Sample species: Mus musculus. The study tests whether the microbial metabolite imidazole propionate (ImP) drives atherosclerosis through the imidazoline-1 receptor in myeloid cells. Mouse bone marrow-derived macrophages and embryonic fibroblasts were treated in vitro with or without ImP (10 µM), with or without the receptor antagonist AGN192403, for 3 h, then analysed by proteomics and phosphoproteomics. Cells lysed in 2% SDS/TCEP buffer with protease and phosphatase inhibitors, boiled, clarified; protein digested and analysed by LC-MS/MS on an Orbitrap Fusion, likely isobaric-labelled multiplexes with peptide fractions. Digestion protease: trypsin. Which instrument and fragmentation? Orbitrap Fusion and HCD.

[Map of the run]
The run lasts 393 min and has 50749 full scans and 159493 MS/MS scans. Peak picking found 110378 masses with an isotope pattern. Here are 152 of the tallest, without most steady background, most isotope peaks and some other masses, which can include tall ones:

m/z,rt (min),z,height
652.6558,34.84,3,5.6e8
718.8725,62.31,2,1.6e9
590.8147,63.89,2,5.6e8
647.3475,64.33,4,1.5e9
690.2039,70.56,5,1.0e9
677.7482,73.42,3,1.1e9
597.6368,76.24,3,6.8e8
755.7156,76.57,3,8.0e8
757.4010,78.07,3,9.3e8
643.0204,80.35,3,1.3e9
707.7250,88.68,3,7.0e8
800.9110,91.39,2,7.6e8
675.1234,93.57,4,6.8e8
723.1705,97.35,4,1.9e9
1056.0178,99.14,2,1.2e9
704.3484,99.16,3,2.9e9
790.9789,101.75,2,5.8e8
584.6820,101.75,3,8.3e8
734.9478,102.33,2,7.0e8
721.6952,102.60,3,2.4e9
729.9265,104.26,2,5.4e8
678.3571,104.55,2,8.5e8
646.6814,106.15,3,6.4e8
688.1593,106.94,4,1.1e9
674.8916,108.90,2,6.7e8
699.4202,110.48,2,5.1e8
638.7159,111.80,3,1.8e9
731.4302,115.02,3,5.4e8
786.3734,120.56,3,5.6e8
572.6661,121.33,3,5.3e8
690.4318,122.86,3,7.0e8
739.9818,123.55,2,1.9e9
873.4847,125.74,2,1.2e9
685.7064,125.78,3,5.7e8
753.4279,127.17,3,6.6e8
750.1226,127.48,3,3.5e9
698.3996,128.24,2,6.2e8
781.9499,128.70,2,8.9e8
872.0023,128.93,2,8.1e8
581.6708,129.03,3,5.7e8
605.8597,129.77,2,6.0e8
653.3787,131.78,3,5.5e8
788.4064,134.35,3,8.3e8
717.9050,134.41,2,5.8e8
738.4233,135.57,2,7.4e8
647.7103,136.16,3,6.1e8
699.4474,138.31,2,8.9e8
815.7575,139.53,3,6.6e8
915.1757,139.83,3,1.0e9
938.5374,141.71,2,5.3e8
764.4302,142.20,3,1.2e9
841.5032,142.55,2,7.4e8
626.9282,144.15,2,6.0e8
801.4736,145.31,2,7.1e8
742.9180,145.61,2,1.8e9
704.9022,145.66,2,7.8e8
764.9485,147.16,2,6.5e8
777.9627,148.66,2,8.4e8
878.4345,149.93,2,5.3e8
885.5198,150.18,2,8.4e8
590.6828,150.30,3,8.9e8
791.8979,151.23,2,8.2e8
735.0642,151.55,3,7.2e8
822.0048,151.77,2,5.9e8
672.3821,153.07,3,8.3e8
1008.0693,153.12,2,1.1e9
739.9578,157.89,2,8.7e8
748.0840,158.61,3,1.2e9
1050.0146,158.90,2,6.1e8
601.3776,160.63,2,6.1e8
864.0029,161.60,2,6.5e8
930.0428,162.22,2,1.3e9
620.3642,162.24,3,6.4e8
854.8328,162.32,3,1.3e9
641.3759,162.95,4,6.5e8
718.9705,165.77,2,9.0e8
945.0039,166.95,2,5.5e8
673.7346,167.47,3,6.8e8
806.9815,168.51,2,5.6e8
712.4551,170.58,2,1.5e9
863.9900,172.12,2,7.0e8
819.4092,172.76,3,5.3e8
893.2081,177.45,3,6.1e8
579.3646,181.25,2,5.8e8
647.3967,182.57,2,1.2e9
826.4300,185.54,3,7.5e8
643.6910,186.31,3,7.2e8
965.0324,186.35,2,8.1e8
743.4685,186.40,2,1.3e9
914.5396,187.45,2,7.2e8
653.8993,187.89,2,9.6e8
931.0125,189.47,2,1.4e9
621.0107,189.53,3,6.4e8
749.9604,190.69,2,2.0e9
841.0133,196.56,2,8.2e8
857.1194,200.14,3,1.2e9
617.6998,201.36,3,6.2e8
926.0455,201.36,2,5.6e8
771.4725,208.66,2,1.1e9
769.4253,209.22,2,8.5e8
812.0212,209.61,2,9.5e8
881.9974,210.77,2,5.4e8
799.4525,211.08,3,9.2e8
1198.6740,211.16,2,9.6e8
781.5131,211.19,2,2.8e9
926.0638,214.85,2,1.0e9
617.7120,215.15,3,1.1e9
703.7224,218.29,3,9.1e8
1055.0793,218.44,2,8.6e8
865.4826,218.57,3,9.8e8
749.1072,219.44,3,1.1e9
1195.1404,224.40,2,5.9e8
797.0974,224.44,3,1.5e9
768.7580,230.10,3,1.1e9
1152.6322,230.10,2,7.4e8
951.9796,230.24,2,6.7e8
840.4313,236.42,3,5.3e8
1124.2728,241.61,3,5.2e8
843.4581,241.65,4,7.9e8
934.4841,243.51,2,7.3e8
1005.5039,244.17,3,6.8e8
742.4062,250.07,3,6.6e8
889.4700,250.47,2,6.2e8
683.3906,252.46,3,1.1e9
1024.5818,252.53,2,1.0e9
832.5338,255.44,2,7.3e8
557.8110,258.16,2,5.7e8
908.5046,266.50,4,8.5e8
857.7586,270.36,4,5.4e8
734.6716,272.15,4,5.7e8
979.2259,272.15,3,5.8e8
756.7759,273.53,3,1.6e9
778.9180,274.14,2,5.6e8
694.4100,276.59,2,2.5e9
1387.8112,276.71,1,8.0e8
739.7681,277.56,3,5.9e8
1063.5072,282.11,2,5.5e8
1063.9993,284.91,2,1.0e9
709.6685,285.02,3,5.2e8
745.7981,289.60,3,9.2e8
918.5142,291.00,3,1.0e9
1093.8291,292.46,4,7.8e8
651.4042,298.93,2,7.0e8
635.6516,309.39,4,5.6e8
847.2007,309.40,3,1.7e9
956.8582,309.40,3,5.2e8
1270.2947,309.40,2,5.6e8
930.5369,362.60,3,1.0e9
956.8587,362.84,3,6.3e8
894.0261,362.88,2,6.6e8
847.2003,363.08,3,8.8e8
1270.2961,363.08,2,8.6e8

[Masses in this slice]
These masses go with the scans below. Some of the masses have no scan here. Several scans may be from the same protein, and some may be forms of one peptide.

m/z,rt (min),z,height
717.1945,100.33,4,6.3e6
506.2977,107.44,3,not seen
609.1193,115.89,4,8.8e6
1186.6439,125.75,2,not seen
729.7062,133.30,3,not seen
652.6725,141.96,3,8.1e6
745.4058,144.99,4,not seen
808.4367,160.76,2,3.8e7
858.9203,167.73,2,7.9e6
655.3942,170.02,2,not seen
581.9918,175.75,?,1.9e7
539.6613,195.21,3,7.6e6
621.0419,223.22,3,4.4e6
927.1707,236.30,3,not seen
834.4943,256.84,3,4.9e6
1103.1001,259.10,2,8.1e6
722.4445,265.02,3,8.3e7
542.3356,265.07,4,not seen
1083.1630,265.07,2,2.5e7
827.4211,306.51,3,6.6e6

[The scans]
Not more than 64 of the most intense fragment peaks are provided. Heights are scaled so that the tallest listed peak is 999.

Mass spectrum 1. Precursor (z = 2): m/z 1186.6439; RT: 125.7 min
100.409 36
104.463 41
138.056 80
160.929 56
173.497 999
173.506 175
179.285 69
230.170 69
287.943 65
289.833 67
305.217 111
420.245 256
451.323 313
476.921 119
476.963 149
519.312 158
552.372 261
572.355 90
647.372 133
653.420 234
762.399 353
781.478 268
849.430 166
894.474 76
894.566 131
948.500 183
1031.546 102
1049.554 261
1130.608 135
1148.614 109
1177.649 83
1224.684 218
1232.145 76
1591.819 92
Explained peaks: [(451.323, "y1+ +K(tmtpro)"), (552.372, "y2+ +T"), (653.420, "y3+ +T"), (781.478, "y4+ +Q"), (894.566, "y5+ +I"), (1224.684, "y8+ +SNE"), (420.245, "b1+ +(tmtpro)-D"), (519.312, "b2+ +V"), (647.372, "b3+ +Q"), (762.399, "b4+ +D"), (849.430, "b5+ +S"), (948.500, "b6+ +V"), (1049.554, "b7+ +T"), (1148.614, "b8+ +V"), (1591.819, "b12+"), (1031.546, "b7-H2O+"), (1130.608, "b8-H2O+"), (1177.649, "precursor-H2O++"), (305.217, "cleaved tag")]
Peptide matches:
1. (tmtpro)-DVQDSVTVSNEIQTTK(tmtpro), 99%
From: a variant or close relative of F-actin-capping protein subunit alpha-1 (Capza1, P47753)

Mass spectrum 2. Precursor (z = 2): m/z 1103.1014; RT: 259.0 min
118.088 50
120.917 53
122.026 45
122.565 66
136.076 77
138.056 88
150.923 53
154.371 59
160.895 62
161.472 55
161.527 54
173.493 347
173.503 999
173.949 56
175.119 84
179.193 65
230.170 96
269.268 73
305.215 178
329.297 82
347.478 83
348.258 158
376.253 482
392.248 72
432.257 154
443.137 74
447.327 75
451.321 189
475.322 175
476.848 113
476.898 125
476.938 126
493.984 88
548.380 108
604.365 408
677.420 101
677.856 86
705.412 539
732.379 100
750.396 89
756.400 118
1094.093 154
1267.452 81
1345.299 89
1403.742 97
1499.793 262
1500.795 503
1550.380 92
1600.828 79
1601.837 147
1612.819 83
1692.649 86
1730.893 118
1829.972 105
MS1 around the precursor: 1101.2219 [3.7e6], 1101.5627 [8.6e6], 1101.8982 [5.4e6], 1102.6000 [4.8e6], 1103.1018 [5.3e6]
Explained peaks: [(175.119, "y1+ +R"), (432.257, "y4+ +GLS"), (1499.793, "y14+"), (750.396, "y14++"), (1600.828, "y15+ +T"), (376.253, "b1+ +(tmtpro)-A"), (475.322, "b2+ +V"), (604.365, "b3+ +E"), (705.412, "b4+ +T"), (1829.972, "b15+"), (348.258, "a1+"), (447.327, "a2+"), (677.420, "a4+"), (1094.093, "precursor-NH3++"), (305.215, "cleaved tag"), (1500.795, "y14+ iso1"), (1601.837, "y15+ iso1")]
Peptide matches:
1. (tmtpro)-AVETPPMSSVNLLEGLSR selected as M+1, 90%
From: GTPase-activating protein and VPS9 domain-containing protein 1 (Gapvd1, Q6PAR5)

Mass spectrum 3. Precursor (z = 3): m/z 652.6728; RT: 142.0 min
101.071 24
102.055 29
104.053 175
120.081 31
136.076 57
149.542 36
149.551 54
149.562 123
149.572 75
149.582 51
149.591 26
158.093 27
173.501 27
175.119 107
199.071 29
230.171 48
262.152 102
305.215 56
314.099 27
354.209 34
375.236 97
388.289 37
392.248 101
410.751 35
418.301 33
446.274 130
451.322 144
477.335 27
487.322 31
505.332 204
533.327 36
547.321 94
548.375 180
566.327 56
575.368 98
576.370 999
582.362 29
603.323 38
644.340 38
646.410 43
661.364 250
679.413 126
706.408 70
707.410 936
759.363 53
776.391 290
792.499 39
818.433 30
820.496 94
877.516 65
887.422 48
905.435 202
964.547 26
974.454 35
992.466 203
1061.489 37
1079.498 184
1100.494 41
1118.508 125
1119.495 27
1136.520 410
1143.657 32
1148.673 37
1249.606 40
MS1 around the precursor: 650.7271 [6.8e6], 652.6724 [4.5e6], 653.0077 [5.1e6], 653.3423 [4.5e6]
Explained peaks: [(175.119, "y1+ +R"), (262.152, "y2+ +S"), (375.236, "y3+ +L"), (446.274, "y4+ +A"), (547.321, "y5+ +T"), (661.364, "y6+ +N"), (776.391, "y7+ +D"), (905.435, "y8+ +E"), (992.466, "y9+ +S"), (1079.498, "y10+ +S"), (1136.520, "y11+ +G"), (1249.606, "y12+ +L"), (392.248, "b1+ +(tmtpro)-S"), (505.332, "b2+ +L"), (576.370, "b3+ +A"), (707.410, "b4+ +M"), (820.496, "b5+ +L"), (877.516, "b6+ +G"), (964.547, "b7+ +S"), (158.093, "y1-NH3+"), (644.340, "y6-NH3+"), (759.363, "y7-NH3+"), (887.422, "y8-H2O+"), (974.454, "y9-H2O+"), (1061.489, "y10-H2O+"), (1118.508, "y11-H2O+"), (1119.495, "y11-NH3+"), (487.322, "b2-H2O+"), (477.335, "a2+"), (548.375, "a3+"), (679.413, "a4+"), (792.499, "a5+"), (102.055, "E immonium"), (104.053, "M immonium"), (305.215, "cleaved tag")]
Peptide matches:
1. (tmtpro)-SLAMLGSSEDNTALSR, 99%
From: Sorting nexin-1 (Snx1, Q9WV80)

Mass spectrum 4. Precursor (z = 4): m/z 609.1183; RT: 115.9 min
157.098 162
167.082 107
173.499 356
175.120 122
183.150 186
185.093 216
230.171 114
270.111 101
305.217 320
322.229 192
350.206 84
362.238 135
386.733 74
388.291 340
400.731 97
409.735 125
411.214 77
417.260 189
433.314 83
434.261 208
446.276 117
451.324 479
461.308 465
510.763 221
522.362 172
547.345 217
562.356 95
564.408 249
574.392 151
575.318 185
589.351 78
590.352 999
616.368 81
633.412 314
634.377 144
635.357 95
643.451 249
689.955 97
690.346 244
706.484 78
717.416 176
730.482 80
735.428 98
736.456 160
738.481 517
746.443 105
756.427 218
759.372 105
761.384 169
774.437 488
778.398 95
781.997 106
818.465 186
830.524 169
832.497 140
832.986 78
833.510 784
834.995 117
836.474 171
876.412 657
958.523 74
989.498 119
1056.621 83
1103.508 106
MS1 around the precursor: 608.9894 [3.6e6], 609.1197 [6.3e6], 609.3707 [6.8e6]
Explained peaks: [(451.324, "y1+ +K(tmtpro)"), (564.408, "y2+ +I"), (736.456, "y4+ +GD"), (833.510, "y5+ +P"), (417.260, "y5++"), (633.412, "y6++ +K(tmtpro)"), (689.955, "y7++ +I"), (738.481, "y8++ +P"), (781.997, "y9++ +S"), (830.524, "y10++ +P"), (362.238, "b1+ +(tmtpro)-G"), (461.308, "b2+ +V"), (590.352, "b3+ +E"), (774.437, "b5+ +PS"), (958.523, "b7+ +PS"), (756.427, "b5-H2O+"), (433.314, "a2+"), (562.356, "a3+"), (746.443, "a5+"), (157.098, "internal-PS-CO"), (167.082, "internal-PS-H2O"), (185.093, "internal-PS"), (270.111, "internal-PGD"), (643.451, "internal-PIK(tmtpro)"), (730.482, "internal-SPIK(tmtpro)"), (305.217, "cleaved tag")]
Peptide matches:
1. (tmtpro)-GVEPSPSPIK(tmtpro)PGDIK(tmtpro), 99%
From: Ubiquitin recognition factor in ER-associated degradation protein 1 (Ufd1, P70362)

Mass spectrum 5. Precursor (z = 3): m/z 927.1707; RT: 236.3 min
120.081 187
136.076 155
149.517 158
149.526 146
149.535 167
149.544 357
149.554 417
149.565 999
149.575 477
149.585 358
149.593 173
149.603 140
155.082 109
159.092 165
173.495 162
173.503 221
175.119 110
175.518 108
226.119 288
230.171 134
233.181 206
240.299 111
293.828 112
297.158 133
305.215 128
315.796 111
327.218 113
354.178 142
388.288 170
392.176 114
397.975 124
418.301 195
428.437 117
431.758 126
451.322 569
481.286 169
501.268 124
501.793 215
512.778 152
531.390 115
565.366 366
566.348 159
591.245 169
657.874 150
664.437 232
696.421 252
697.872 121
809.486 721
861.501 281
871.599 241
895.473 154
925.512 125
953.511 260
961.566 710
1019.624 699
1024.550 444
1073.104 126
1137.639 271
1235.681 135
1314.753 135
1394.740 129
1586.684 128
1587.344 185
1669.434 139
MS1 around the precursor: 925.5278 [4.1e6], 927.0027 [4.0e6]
Explained peaks: [(451.322, "y1+ +K(tmtpro)"), (566.348, "y2+ +D"), (961.566, "y6+"), (481.286, "y6++"), (657.874, "y10++"), (418.301, "b1+ +(tmtpro)-L"), (565.366, "b2+ +F"), (664.437, "b3+ +V"), (953.511, "b5+ +C(cam)E"), (1024.550, "b6+ +A"), (1137.639, "b7+ +L"), (1394.740, "b9+ +QE"), (925.512, "a5+"), (226.119, "internal-APG"), (297.158, "internal-AQP"), (354.178, "internal-QPQ"), (120.081, "F immonium"), (305.215, "cleaved tag")]
Peptide matches:
1. (tmtpro)-LFVC(cam)EALQEAPGAQPQAVDK(tmtpro), 99%
From: Intraflagellar transport protein 140 homolog (Ift140, E9PY46)

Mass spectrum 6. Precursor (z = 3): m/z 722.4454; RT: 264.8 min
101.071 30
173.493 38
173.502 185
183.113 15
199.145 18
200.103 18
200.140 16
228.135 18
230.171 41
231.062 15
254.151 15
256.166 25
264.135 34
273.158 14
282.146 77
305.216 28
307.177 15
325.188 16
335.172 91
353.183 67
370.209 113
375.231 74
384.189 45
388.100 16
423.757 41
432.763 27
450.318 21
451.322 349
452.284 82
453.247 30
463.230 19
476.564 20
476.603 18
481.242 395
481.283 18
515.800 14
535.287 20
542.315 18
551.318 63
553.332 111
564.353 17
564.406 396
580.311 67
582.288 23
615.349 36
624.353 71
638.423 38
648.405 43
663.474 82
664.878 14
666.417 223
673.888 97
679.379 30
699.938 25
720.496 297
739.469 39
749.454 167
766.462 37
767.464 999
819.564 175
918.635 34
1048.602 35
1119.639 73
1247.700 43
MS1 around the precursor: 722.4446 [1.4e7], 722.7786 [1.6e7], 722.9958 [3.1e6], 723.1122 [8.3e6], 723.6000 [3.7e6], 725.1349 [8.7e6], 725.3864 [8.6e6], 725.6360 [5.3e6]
Explained peaks: [(451.322, "y1+ +K(tmtpro)"), (564.406, "y2+ +L"), (663.474, "y3+ +V"), (720.496, "y4+ +G"), (819.564, "y5+ +V"), (918.635, "y6+ +V"), (699.938, "y11++"), (452.284, "b1+ +(tmtpro)-F"), (553.332, "b2+ +T"), (666.417, "b3+ +I"), (767.464, "b4+ +T"), (1048.602, "b7+ +PPS"), (1119.639, "b8+ +A"), (1247.700, "b9+ +Q"), (648.405, "b3-H2O+"), (749.454, "b4-H2O+"), (638.423, "a3+"), (739.469, "a4+"), (199.145, "internal-VV"), (200.103, "internal-AQ"), (200.140, "internal-QV-CO"), (228.135, "internal-QV"), (256.166, "internal-VVG"), (264.135, "internal-PPS-H2O"), (282.146, "internal-PPS"), (353.183, "internal-PPSA"), (384.189, "internal-PSAQ"), (481.242, "internal-PPSAQ"), (580.311, "internal-PPSAQV"), (101.071, "Q immonium"), (305.216, "cleaved tag")]
Peptide matches:
1. (tmtpro)-FTITPPSAQVVGVLK(tmtpro), 99%
From: F-actin-capping protein subunit alpha-1 (Capza1, P47753)

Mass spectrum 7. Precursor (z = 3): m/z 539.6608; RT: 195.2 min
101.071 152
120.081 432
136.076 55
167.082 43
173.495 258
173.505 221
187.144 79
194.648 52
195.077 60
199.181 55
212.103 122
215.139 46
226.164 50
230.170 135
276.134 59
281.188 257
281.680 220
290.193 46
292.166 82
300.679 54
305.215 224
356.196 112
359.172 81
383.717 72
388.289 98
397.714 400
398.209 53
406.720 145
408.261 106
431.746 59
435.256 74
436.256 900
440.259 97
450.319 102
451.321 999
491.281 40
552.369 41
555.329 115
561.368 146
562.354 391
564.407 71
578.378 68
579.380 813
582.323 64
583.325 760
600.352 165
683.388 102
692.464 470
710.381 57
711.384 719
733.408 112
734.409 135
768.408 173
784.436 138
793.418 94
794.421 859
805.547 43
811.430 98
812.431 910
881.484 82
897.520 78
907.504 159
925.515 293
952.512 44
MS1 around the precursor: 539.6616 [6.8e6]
Explained peaks: [(451.321, "y1+ +K(tmtpro)"), (226.164, "y1++"), (579.380, "y2+ +Q"), (290.193, "y2++"), (692.464, "y3+ +I"), (805.547, "y4+ +L"), (436.256, "b1+ +(tmtpro)-M"), (583.325, "b2+ +F"), (711.384, "b3+ +Q"), (812.431, "b4+ +T"), (925.515, "b5+ +L"), (561.368, "y2-H2O+"), (562.354, "y2-NH3+"), (281.680, "y2-NH3++"), (794.421, "b4-H2O+"), (907.504, "b5-H2O+"), (408.261, "a1+"), (555.329, "a2+"), (683.388, "a3+"), (784.436, "a4+"), (897.520, "a5+"), (187.144, "internal-TL-CO"), (215.139, "internal-TL"), (276.134, "internal-FQ"), (101.071, "Q immonium"), (120.081, "F immonium"), (305.215, "cleaved tag")]
Peptide matches:
1. (tmtpro)-MFQTLIQK(tmtpro), 99%
From: ATP synthase F(0) complex subunit j, mitochondrial (Atp5mj, P56379)

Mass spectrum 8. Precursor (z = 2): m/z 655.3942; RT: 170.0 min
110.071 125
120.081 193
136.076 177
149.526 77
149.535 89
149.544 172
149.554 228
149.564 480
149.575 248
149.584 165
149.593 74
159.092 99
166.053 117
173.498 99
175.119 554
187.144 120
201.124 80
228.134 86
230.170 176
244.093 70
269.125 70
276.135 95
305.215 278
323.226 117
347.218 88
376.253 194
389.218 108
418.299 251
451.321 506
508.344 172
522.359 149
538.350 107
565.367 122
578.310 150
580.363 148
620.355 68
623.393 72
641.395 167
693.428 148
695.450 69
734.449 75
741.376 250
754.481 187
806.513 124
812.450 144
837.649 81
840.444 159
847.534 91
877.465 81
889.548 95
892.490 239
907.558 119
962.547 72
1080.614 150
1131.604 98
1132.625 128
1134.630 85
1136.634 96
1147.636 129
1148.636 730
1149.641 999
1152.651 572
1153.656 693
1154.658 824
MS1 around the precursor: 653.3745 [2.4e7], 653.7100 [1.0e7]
Explained peaks: [(175.119, "y1+ +R"), (892.490, "y7+"), (418.299, "b1+ +(tmtpro)-L"), (565.367, "b2+ +F"), (693.428, "b3+ +Q"), (806.513, "b4+ +L"), (907.558, "b5+ +T"), (889.548, "b5-H2O+"), (120.081, "F immonium"), (305.215, "cleaved tag")]
Peptide matches:
1. (tmtpro)-LFQLTVER, 90%
From: Vesicular integral-membrane protein VIP36 (Lman2, Q9DBH5)

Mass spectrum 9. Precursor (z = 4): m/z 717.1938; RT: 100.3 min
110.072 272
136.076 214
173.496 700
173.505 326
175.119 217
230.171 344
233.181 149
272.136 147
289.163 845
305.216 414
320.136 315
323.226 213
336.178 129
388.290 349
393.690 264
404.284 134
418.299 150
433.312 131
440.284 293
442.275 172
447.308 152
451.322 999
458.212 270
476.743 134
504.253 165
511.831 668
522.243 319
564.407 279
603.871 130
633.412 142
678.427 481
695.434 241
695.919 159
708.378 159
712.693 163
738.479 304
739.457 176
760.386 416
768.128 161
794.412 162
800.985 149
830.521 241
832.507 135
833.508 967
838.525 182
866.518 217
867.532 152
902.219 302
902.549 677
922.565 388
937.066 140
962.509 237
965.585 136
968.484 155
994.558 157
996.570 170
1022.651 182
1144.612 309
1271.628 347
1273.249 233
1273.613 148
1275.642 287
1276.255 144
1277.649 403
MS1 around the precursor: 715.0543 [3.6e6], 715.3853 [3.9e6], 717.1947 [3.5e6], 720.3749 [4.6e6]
Against scan 4, this peptide measures about 432.30 Da heavier. The peaks in common include that scan's y1+, y2+, y5+, y6++, y8++ and y10++. Shifted by that mass: that scan's b3+ to 1022.651 (b4+ here).
Explained peaks: [(451.322, "y1+ +K(tmtpro)"), (564.407, "y2+ +I"), (833.508, "y5+ +PGD"), (633.412, "y6++ +K(tmtpro)"), (738.479, "y8++ +PI"), (830.521, "y10++ +PS"), (922.565, "y12++ +PS"), (447.308, "b3++ +(tmtpro)-K(tmtpro)GV"), (1022.651, "b4+ +E"), (511.831, "b4++"), (603.871, "b6++ +PS"), (695.919, "b8++ +PS"), (800.985, "b10++ +PI"), (678.427, "b11+++ +K(tmtpro)"), (768.128, "b14+++ +PGD"), (433.312, "y1-H2O+"), (712.693, "precursor-H2O++++"), (305.216, "cleaved tag")]
Peptide matches:
1. (tmtpro)-K(tmtpro)GVEPSPSPIK(tmtpro)PGDIK(tmtpro), 99%
From: Ubiquitin recognition factor in ER-associated degradation protein 1 (Ufd1, P70362)

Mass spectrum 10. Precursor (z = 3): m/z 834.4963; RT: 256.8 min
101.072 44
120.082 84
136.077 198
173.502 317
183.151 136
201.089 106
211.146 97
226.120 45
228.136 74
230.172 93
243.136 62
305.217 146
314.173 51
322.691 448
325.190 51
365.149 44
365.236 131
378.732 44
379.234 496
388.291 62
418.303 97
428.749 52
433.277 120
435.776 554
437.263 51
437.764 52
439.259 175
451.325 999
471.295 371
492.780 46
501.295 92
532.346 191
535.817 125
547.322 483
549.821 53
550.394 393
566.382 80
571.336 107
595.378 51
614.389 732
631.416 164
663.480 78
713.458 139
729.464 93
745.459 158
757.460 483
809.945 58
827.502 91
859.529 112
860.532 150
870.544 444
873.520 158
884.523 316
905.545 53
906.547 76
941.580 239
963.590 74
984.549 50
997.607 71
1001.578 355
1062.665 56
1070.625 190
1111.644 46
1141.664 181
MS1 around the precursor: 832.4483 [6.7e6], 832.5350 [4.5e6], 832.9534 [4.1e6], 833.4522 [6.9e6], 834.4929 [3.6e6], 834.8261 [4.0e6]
Explained peaks: [(451.325, "y1+ +K(tmtpro)"), (550.394, "y2+ +V"), (663.480, "y3+ +L"), (963.590, "y6+ +EGN"), (1062.665, "y7+ +V"), (418.303, "b1+ +(tmtpro)-L"), (532.346, "b2+ +N"), (631.416, "b3+ +V"), (745.459, "b4+ +N"), (873.520, "b5+ +Q"), (1001.578, "b6+ +Q"), (614.389, "b3-NH3+"), (984.549, "b6-NH3+"), (439.259, "internal-PLLD"), (101.072, "Q immonium"), (305.217, "cleaved tag")]
Peptide matches:
1. (tmtpro)-LNVNQQPLLDVEGNLVK(tmtpro), 90%
From: Mismatch repair endonuclease PMS2 (Pms2, P54279)
Another precursor seems to contribute: (tmtpro)-QNPLLAEAYSNLGNVYK(tmtpro) (3+, m/z 834.80): b2+ 547.322, y3+ 713.458, b4+ 757.460, y4+ 827.502, b5+ 870.544, y5+ 884.523, b6+ 941.580, y6+ 997.607, b7+ 1070.625, b8+ 1141.664

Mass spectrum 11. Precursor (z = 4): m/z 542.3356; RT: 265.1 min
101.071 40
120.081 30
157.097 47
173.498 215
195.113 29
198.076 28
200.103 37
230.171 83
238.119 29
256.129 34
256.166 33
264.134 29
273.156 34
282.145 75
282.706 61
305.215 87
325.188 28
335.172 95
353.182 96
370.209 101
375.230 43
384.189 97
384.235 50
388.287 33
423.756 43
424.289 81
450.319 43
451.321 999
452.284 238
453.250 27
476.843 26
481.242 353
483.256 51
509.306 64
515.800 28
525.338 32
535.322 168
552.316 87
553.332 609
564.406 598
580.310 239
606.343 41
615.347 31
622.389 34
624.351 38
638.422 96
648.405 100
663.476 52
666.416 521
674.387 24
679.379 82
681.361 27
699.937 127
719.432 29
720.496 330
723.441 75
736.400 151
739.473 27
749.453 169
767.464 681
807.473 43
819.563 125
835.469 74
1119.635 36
Explained peaks: [(451.321, "y1+ +K(tmtpro)"), (564.406, "y2+ +L"), (282.706, "y2++"), (663.476, "y3+ +V"), (720.496, "y4+ +G"), (819.563, "y5+ +V"), (699.937, "y11++"), (452.284, "b1+ +(tmtpro)-F"), (553.332, "b2+ +T"), (666.416, "b3+ +I"), (767.464, "b4+ +T"), (1119.635, "b8+"), (535.322, "b2-H2O+"), (648.405, "b3-H2O+"), (749.453, "b4-H2O+"), (424.289, "a1+"), (525.338, "a2+"), (638.422, "a3+"), (739.473, "a4+"), (157.097, "internal-VG"), (195.113, "internal-PP"), (200.103, "internal-AQ"), (238.119, "internal-PSA-H2O"), (256.129, "internal-PSA"), (256.166, "internal-VVG"), (264.134, "internal-PPS-H2O"), (282.145, "internal-PPS"), (353.182, "internal-PPSA"), (384.189, "internal-PSAQ"), (481.242, "internal-PPSAQ"), (483.256, "internal-PSAQV"), (580.310, "internal-PPSAQV"), (101.071, "Q immonium"), (120.081, "F immonium"), (305.215, "cleaved tag")]
Peptide matches:
1. (tmtpro)-FTITPPSAQVVGVLK(tmtpro) selected as M+1, 99%
From: F-actin-capping protein subunit alpha-1 (Capza1, P47753)

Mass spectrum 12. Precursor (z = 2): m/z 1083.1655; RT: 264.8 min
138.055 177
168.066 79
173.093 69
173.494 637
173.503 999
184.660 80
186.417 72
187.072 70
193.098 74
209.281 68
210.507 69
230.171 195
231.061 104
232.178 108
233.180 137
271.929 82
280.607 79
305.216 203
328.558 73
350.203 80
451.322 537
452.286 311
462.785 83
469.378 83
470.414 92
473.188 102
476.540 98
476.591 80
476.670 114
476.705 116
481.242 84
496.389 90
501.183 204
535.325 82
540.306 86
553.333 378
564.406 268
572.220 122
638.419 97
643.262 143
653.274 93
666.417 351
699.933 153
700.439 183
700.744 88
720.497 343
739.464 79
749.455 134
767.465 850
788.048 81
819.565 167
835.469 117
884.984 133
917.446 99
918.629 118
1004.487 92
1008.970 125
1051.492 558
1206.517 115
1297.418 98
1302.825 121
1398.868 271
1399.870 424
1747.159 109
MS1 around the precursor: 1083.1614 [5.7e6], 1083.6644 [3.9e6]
Same neutral mass as scan 6, in a different charge state and at about the same time. The peaks in common include scan 6's b3+, b4+, y1+, y2+, y4+, y5+, y6+ and y11++.
Explained peaks: [(451.322, "y1+ +K(tmtpro)"), (564.406, "y2+ +L"), (720.497, "y4+ +GV"), (819.565, "y5+ +V"), (918.629, "y6+ +V"), (1398.868, "y11+"), (699.933, "y11++"), (452.286, "b1+ +(tmtpro)-F"), (553.333, "b2+ +T"), (666.417, "b3+ +I"), (767.465, "b4+ +T"), (535.325, "b2-H2O+"), (749.455, "b4-H2O+"), (638.419, "a3+"), (481.242, "internal-PPSAQ"), (305.216, "cleaved tag"), (700.439, "y11++ iso1"), (1399.870, "y11+ iso1")]
Peptide matches:
1. (tmtpro)-FTITPPSAQVVGVLK(tmtpro), 99%
From: F-actin-capping protein subunit alpha-1 (Capza1, P47753)

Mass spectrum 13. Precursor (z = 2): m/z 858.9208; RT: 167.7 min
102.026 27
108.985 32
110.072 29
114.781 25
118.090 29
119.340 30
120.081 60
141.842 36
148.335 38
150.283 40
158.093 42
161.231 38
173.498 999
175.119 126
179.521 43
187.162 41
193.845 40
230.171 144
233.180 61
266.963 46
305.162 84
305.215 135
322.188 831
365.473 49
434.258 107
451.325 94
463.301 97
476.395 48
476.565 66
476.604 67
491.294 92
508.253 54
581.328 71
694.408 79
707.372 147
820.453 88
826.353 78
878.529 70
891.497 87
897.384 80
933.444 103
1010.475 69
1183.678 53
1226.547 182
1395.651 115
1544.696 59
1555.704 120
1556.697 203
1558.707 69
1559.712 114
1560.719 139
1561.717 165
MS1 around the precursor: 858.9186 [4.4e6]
Explained peaks: [(175.119, "y1+ +R"), (322.188, "y2+ +F"), (508.253, "y4+ +AD"), (826.353, "y7+ +GC(cam)T"), (897.384, "y8+ +A"), (1010.475, "y9+ +L"), (1226.547, "y11+ +SE"), (491.294, "b1+ +(tmtpro)-W"), (707.372, "b3+ +SE"), (820.453, "b4+ +L"), (891.497, "b5+ +A"), (1395.651, "b10+"), (158.093, "y1-NH3+"), (305.162, "y2-NH3+"), (463.301, "a1+"), (120.081, "F immonium"), (305.215, "cleaved tag")]
Peptide matches:
1. (tmtpro)-WSELAGC(cam)TADFR, 99%
From: Vesicular integral-membrane protein VIP36 (Lman2, Q9DBH5)

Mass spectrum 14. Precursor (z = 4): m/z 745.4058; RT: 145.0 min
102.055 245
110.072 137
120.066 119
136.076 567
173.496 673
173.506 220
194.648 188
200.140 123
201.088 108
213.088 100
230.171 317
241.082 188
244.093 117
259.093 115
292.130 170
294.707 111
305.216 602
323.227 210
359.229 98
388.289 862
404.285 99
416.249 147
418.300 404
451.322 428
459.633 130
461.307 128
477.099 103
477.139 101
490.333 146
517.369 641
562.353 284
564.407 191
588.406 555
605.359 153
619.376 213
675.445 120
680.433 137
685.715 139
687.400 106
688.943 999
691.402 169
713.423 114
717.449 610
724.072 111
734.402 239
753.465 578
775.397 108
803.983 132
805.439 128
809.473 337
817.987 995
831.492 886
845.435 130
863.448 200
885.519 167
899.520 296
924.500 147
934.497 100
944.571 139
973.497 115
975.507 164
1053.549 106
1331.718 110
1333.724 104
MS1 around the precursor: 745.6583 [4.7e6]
Explained peaks: [(120.066, "y1+ +T"), (809.473, "y5+"), (924.500, "y6+ +D"), (1053.549, "y7+ +E"), (418.300, "b1+ +(tmtpro)-L"), (517.369, "b2+ +V"), (588.406, "b3+ +A"), (717.449, "b4+ +E"), (831.492, "b5+ +N"), (944.571, "b6+ +L"), (688.943, "b7++ +K(tmtpro)"), (753.465, "b8++ +E"), (817.987, "b9++ +E"), (899.520, "b10++ +Y"), (102.055, "y1-H2O+"), (680.433, "b7-NH3++"), (201.088, "internal-AE"), (241.082, "internal-EE-H2O"), (244.093, "internal-EN"), (259.093, "internal-EE"), (292.130, "internal-YQ"), (490.333, "internal-GK(tmtpro)"), (562.353, "internal-K(tmtpro)E"), (605.359, "internal-DGK(tmtpro)"), (619.376, "internal-GK(tmtpro)E"), (691.402, "internal-K(tmtpro)EE"), (734.402, "internal-EDGK(tmtpro)"), (136.076, "Y immonium"), (305.216, "cleaved tag")]
Peptide matches:
1. (tmtpro)-LVAENLK(tmtpro)EEYQEDGK(tmtpro)EAT, 99%
From: Anoctamin-10 (Ano10, Q8BH79)

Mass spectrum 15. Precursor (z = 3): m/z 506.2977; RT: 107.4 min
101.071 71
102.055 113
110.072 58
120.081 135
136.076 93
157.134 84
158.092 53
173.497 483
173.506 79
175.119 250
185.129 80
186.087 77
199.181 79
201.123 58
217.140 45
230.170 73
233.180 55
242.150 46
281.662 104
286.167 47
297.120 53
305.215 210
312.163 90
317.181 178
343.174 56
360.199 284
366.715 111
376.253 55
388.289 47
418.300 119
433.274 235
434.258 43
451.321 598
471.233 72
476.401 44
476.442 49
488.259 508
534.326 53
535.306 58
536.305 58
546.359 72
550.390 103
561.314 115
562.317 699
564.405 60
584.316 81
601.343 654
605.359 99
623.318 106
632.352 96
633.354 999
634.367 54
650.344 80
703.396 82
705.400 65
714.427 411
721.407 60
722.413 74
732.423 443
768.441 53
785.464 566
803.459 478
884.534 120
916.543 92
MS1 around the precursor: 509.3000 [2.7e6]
Explained peaks: [(175.119, "y1+ +R"), (360.199, "y3+ +GQ"), (488.259, "y4+ +Q"), (601.343, "y5+ +L"), (714.427, "y6+ +L"), (785.464, "y7+ +A"), (884.534, "y8+ +V"), (433.274, "b1+ +(tmtpro)-Q"), (562.317, "b2+ +E"), (633.354, "b3+ +A"), (732.423, "b4+ +V"), (803.459, "b5+ +A"), (916.543, "b6+ +L"), (158.092, "y1-NH3+"), (343.174, "y3-NH3+"), (471.233, "y4-NH3+"), (584.316, "y5-NH3+"), (768.441, "y7-NH3+"), (434.258, "y8-NH3++"), (534.326, "a2+"), (605.359, "a3+"), (157.134, "internal-AL-CO"), (185.129, "internal-AL"), (186.087, "internal-QG"), (242.150, "internal-LQ"), (101.071, "Q immonium"), (102.055, "E immonium"), (305.215, "cleaved tag")]
Peptide matches:
1. (tmtpro)-QEAVALLQGQR, 99%
From: Adapter molecule crk (Crk, Q64010)

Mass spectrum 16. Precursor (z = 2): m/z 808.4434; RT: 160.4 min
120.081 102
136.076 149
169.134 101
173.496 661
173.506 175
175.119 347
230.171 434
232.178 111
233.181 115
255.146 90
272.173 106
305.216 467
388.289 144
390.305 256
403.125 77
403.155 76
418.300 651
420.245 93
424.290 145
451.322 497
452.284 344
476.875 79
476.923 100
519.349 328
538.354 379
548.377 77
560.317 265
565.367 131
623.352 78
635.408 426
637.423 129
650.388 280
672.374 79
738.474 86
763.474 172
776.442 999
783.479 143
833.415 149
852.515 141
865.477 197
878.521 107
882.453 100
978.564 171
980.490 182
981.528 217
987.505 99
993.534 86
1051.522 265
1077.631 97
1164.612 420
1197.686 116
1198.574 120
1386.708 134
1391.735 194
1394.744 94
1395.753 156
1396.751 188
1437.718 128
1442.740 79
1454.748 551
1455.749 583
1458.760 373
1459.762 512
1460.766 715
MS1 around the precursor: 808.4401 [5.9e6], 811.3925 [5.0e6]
Explained peaks: [(175.119, "y1+ +R"), (560.317, "y5+"), (833.415, "y8+ +SGE"), (980.490, "y9+ +F"), (1051.522, "y10+ +A"), (1164.612, "y11+ +I"), (452.284, "b1+ +(tmtpro)-F"), (565.367, "b2+ +I"), (783.479, "b4+ +AF"), (424.290, "a1+"), (120.081, "F immonium"), (305.216, "cleaved tag")]
Peptide matches:
1. (tmtpro)-FIAFSGEGQSLR, 99%
From: Ubiquitin recognition factor in ER-associated degradation protein 1 (Ufd1, P70362)
Another precursor seems to contribute: (tmtpro)-LTMLNTVSK(tmtpro) (2+, m/z 807.99): y1+ 451.322, b2+ 519.349, y2+ 538.354, y3+ 637.423, b3+ 650.388, y4+ 738.474, b4+ 763.474, y5+ 852.515, b6+ 978.564, b7+ 1077.631, y8+ 1197.686

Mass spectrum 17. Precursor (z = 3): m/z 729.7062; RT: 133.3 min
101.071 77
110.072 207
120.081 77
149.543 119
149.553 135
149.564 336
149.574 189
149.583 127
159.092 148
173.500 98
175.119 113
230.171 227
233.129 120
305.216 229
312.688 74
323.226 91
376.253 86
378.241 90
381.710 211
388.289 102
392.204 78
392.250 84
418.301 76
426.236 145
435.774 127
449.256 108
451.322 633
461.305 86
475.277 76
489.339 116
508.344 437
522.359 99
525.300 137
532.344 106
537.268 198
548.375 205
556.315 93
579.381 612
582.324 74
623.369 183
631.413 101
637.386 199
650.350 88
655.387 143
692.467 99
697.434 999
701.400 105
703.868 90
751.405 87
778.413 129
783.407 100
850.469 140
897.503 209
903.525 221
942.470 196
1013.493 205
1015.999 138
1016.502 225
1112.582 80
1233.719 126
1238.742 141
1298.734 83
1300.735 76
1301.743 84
Explained peaks: [(451.322, "y1+ +K(tmtpro)"), (508.344, "y2+ +G"), (623.369, "y3+ +N(deam)"), (783.407, "y4+ +C(cam)"), (392.204, "y4++"), (418.301, "b1+ +(tmtpro)-I"), (532.344, "b2+ +N"), (631.413, "b3+ +V"), (903.525, "b6+ +SGQ"), (101.071, "Q immonium"), (159.092, "W immonium"), (305.216, "cleaved tag")]
Peptide matches:
1. (tmtpro)-INVSGQWEGEC(cam)N(deam)GK(tmtpro), 99%
From: Adapter molecule crk (Crk, Q64010)

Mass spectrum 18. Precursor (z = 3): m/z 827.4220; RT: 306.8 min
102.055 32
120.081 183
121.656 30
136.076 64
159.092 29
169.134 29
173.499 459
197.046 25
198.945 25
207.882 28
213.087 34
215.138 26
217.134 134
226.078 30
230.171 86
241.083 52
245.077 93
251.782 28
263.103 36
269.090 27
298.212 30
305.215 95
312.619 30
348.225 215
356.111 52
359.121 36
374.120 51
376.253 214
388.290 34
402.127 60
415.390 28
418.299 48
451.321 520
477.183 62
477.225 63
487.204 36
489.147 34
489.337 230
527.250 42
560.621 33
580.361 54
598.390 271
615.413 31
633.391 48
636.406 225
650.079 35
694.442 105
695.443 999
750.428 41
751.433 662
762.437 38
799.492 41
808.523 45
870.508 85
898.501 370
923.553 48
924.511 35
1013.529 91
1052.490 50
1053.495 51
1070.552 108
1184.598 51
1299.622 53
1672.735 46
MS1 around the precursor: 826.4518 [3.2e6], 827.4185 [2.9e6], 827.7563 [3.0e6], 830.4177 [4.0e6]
Explained peaks: [(451.321, "y1+ +K(tmtpro)"), (598.390, "y2+ +F"), (695.443, "y3+ +P"), (348.225, "y3++"), (808.523, "y4+ +L"), (923.553, "y5+ +D"), (376.253, "b1+ +(tmtpro)-A"), (489.337, "b2+ +L"), (636.406, "b3+ +F"), (751.433, "b4+ +D"), (898.501, "b5+ +F"), (1013.529, "b6+ +N(deam)"), (1070.552, "b7+ +G"), (1184.598, "b8+ +N"), (1299.622, "b9+ +D"), (1672.735, "b12+ +EED"), (870.508, "a5+"), (245.077, "internal-DE"), (263.103, "internal-FD"), (356.111, "internal-DEE-H2O"), (359.121, "internal-NDE"), (374.120, "internal-DEE"), (402.127, "internal-N(deam)GND"), (487.204, "internal-EEDL"), (489.147, "internal-DEED"), (102.055, "E immonium"), (120.081, "F immonium"), (305.215, "cleaved tag")]
Peptide matches:
1. (tmtpro)-ALFDFN(deam)GNDEEDLPFK(tmtpro), 99%
From: Adapter molecule crk (Crk, Q64010)

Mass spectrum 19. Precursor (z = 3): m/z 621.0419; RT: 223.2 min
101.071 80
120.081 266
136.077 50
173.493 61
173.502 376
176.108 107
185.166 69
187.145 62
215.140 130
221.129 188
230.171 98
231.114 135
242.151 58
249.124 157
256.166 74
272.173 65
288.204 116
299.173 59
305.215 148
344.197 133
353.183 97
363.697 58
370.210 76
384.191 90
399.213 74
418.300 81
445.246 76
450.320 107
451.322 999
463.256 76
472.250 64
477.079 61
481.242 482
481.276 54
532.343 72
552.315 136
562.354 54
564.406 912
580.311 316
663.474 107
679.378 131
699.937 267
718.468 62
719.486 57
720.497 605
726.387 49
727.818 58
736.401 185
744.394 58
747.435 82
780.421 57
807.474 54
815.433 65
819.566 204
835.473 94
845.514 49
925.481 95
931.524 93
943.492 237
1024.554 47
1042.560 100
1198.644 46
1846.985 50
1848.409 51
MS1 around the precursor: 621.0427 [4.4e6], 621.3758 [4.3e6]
Compared with scan 6, this peptide measures about 304.21 Da lighter. The peaks in common include scan 6's y1+, y2+, y3+, y4+, y5+ and y11++. Shifted by that mass: that scan's b2+ to 249.124, b4+ to 463.256, b7+ to 744.394, b8+ to 815.433, b9+ to 943.492.
Explained peaks: [(451.322, "y1+ +K(tmtpro)"), (564.406, "y2+ +L"), (663.474, "y3+ +V"), (720.497, "y4+ +G"), (819.566, "y5+ +V"), (699.937, "y11++"), (249.124, "b2+ +FT"), (463.256, "b4+ +IT"), (744.394, "b7+ +PPS"), (815.433, "b8+ +A"), (943.492, "b9+ +Q"), (1042.560, "b10+ +V"), (1198.644, "b12+ +VG"), (231.114, "b2-H2O+"), (344.197, "b3-H2O+"), (445.246, "b4-H2O+"), (726.387, "b7-H2O+"), (925.481, "b9-H2O+"), (1024.554, "b10-H2O+"), (221.129, "a2+"), (187.145, "internal-TI-CO"), (215.140, "internal-TI"), (256.166, "internal-VVG"), (299.173, "internal-AQV"), (353.183, "internal-PPSA"), (384.191, "internal-PSAQ"), (481.242, "internal-PPSAQ"), (580.311, "internal-PPSAQV"), (101.071, "Q immonium"), (120.081, "F immonium"), (305.215, "cleaved tag")]
Peptide matches:
1. FTITPPSAQVVGVLK(tmtpro), 99%
From: F-actin-capping protein subunit alpha-1 (Capza1, P47753)

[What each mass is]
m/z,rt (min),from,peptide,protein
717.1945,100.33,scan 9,(tmtpro)-K(tmtpro)GVEPSPSPIK(tmtpro)PGDIK(tmtpro),Ufd1
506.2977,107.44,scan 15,(tmtpro)-QEAVALLQGQR,Crk
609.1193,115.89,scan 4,(tmtpro)-GVEPSPSPIK(tmtpro)PGDIK(tmtpro),Ufd1
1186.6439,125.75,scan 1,(tmtpro)-DVQDSVTVSNEIQTTK(tmtpro),a variant or close relative of Capza1
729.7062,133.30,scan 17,(tmtpro)-INVSGQWEGEC(cam)N(deam)GK(tmtpro),Crk
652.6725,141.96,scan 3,(tmtpro)-SLAMLGSSEDNTALSR,Snx1
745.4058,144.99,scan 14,(tmtpro)-LVAENLK(tmtpro)EEYQEDGK(tmtpro)EAT,Ano10
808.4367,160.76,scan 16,(tmtpro)-FIAFSGEGQSLR,Ufd1
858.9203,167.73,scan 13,(tmtpro)-WSELAGC(cam)TADFR,Lman2
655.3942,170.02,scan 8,(tmtpro)-LFQLTVER,Lman2
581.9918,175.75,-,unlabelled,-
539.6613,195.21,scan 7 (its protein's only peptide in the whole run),(tmtpro)-MFQTLIQK(tmtpro),Atp5mj (rests on one peptide)
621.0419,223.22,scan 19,FTITPPSAQVVGVLK(tmtpro),Capza1
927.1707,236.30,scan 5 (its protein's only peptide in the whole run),(tmtpro)-LFVC(cam)EALQEAPGAQPQAVDK(tmtpro),Ift140 (rests on one peptide)
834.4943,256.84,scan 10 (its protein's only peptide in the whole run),(tmtpro)-LNVNQQPLLDVEGNLVK(tmtpro),Pms2 (rests on one peptide)
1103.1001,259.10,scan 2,(tmtpro)-AVETPPMSSVNLLEGLSR selected as M+1,Gapvd1
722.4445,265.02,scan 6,(tmtpro)-FTITPPSAQVVGVLK(tmtpro),Capza1
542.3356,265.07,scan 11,(tmtpro)-FTITPPSAQVVGVLK(tmtpro) selected as M+1,Capza1
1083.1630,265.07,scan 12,(tmtpro)-FTITPPSAQVVGVLK(tmtpro),Capza1
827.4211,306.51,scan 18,(tmtpro)-ALFDFN(deam)GNDEEDLPFK(tmtpro),Crk

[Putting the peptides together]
- Scans 1, 6, 11, 12 and 19: 2 peptides of F-actin-capping protein subunit alpha-1 (Capza1, P47753) or of its close relatives.
- Scans 4, 9 and 16: 3 peptides of Ubiquitin recognition factor in ER-associated degradation protein 1 (Ufd1, P70362). These scans cover residues 240-255 and 290-301 of its 307 residues.
- Scans 8 and 13: 2 peptides of Vesicular integral-membrane protein VIP36 (Lman2, Q9DBH5). These scans cover residues 198-209 and 275-282 of its 358 residues.
- Scans 15, 17 and 18: 3 peptides of Adapter molecule crk (Crk, Q64010). These scans cover residues 21-31, 139-154 and 269-282 of its 304 residues.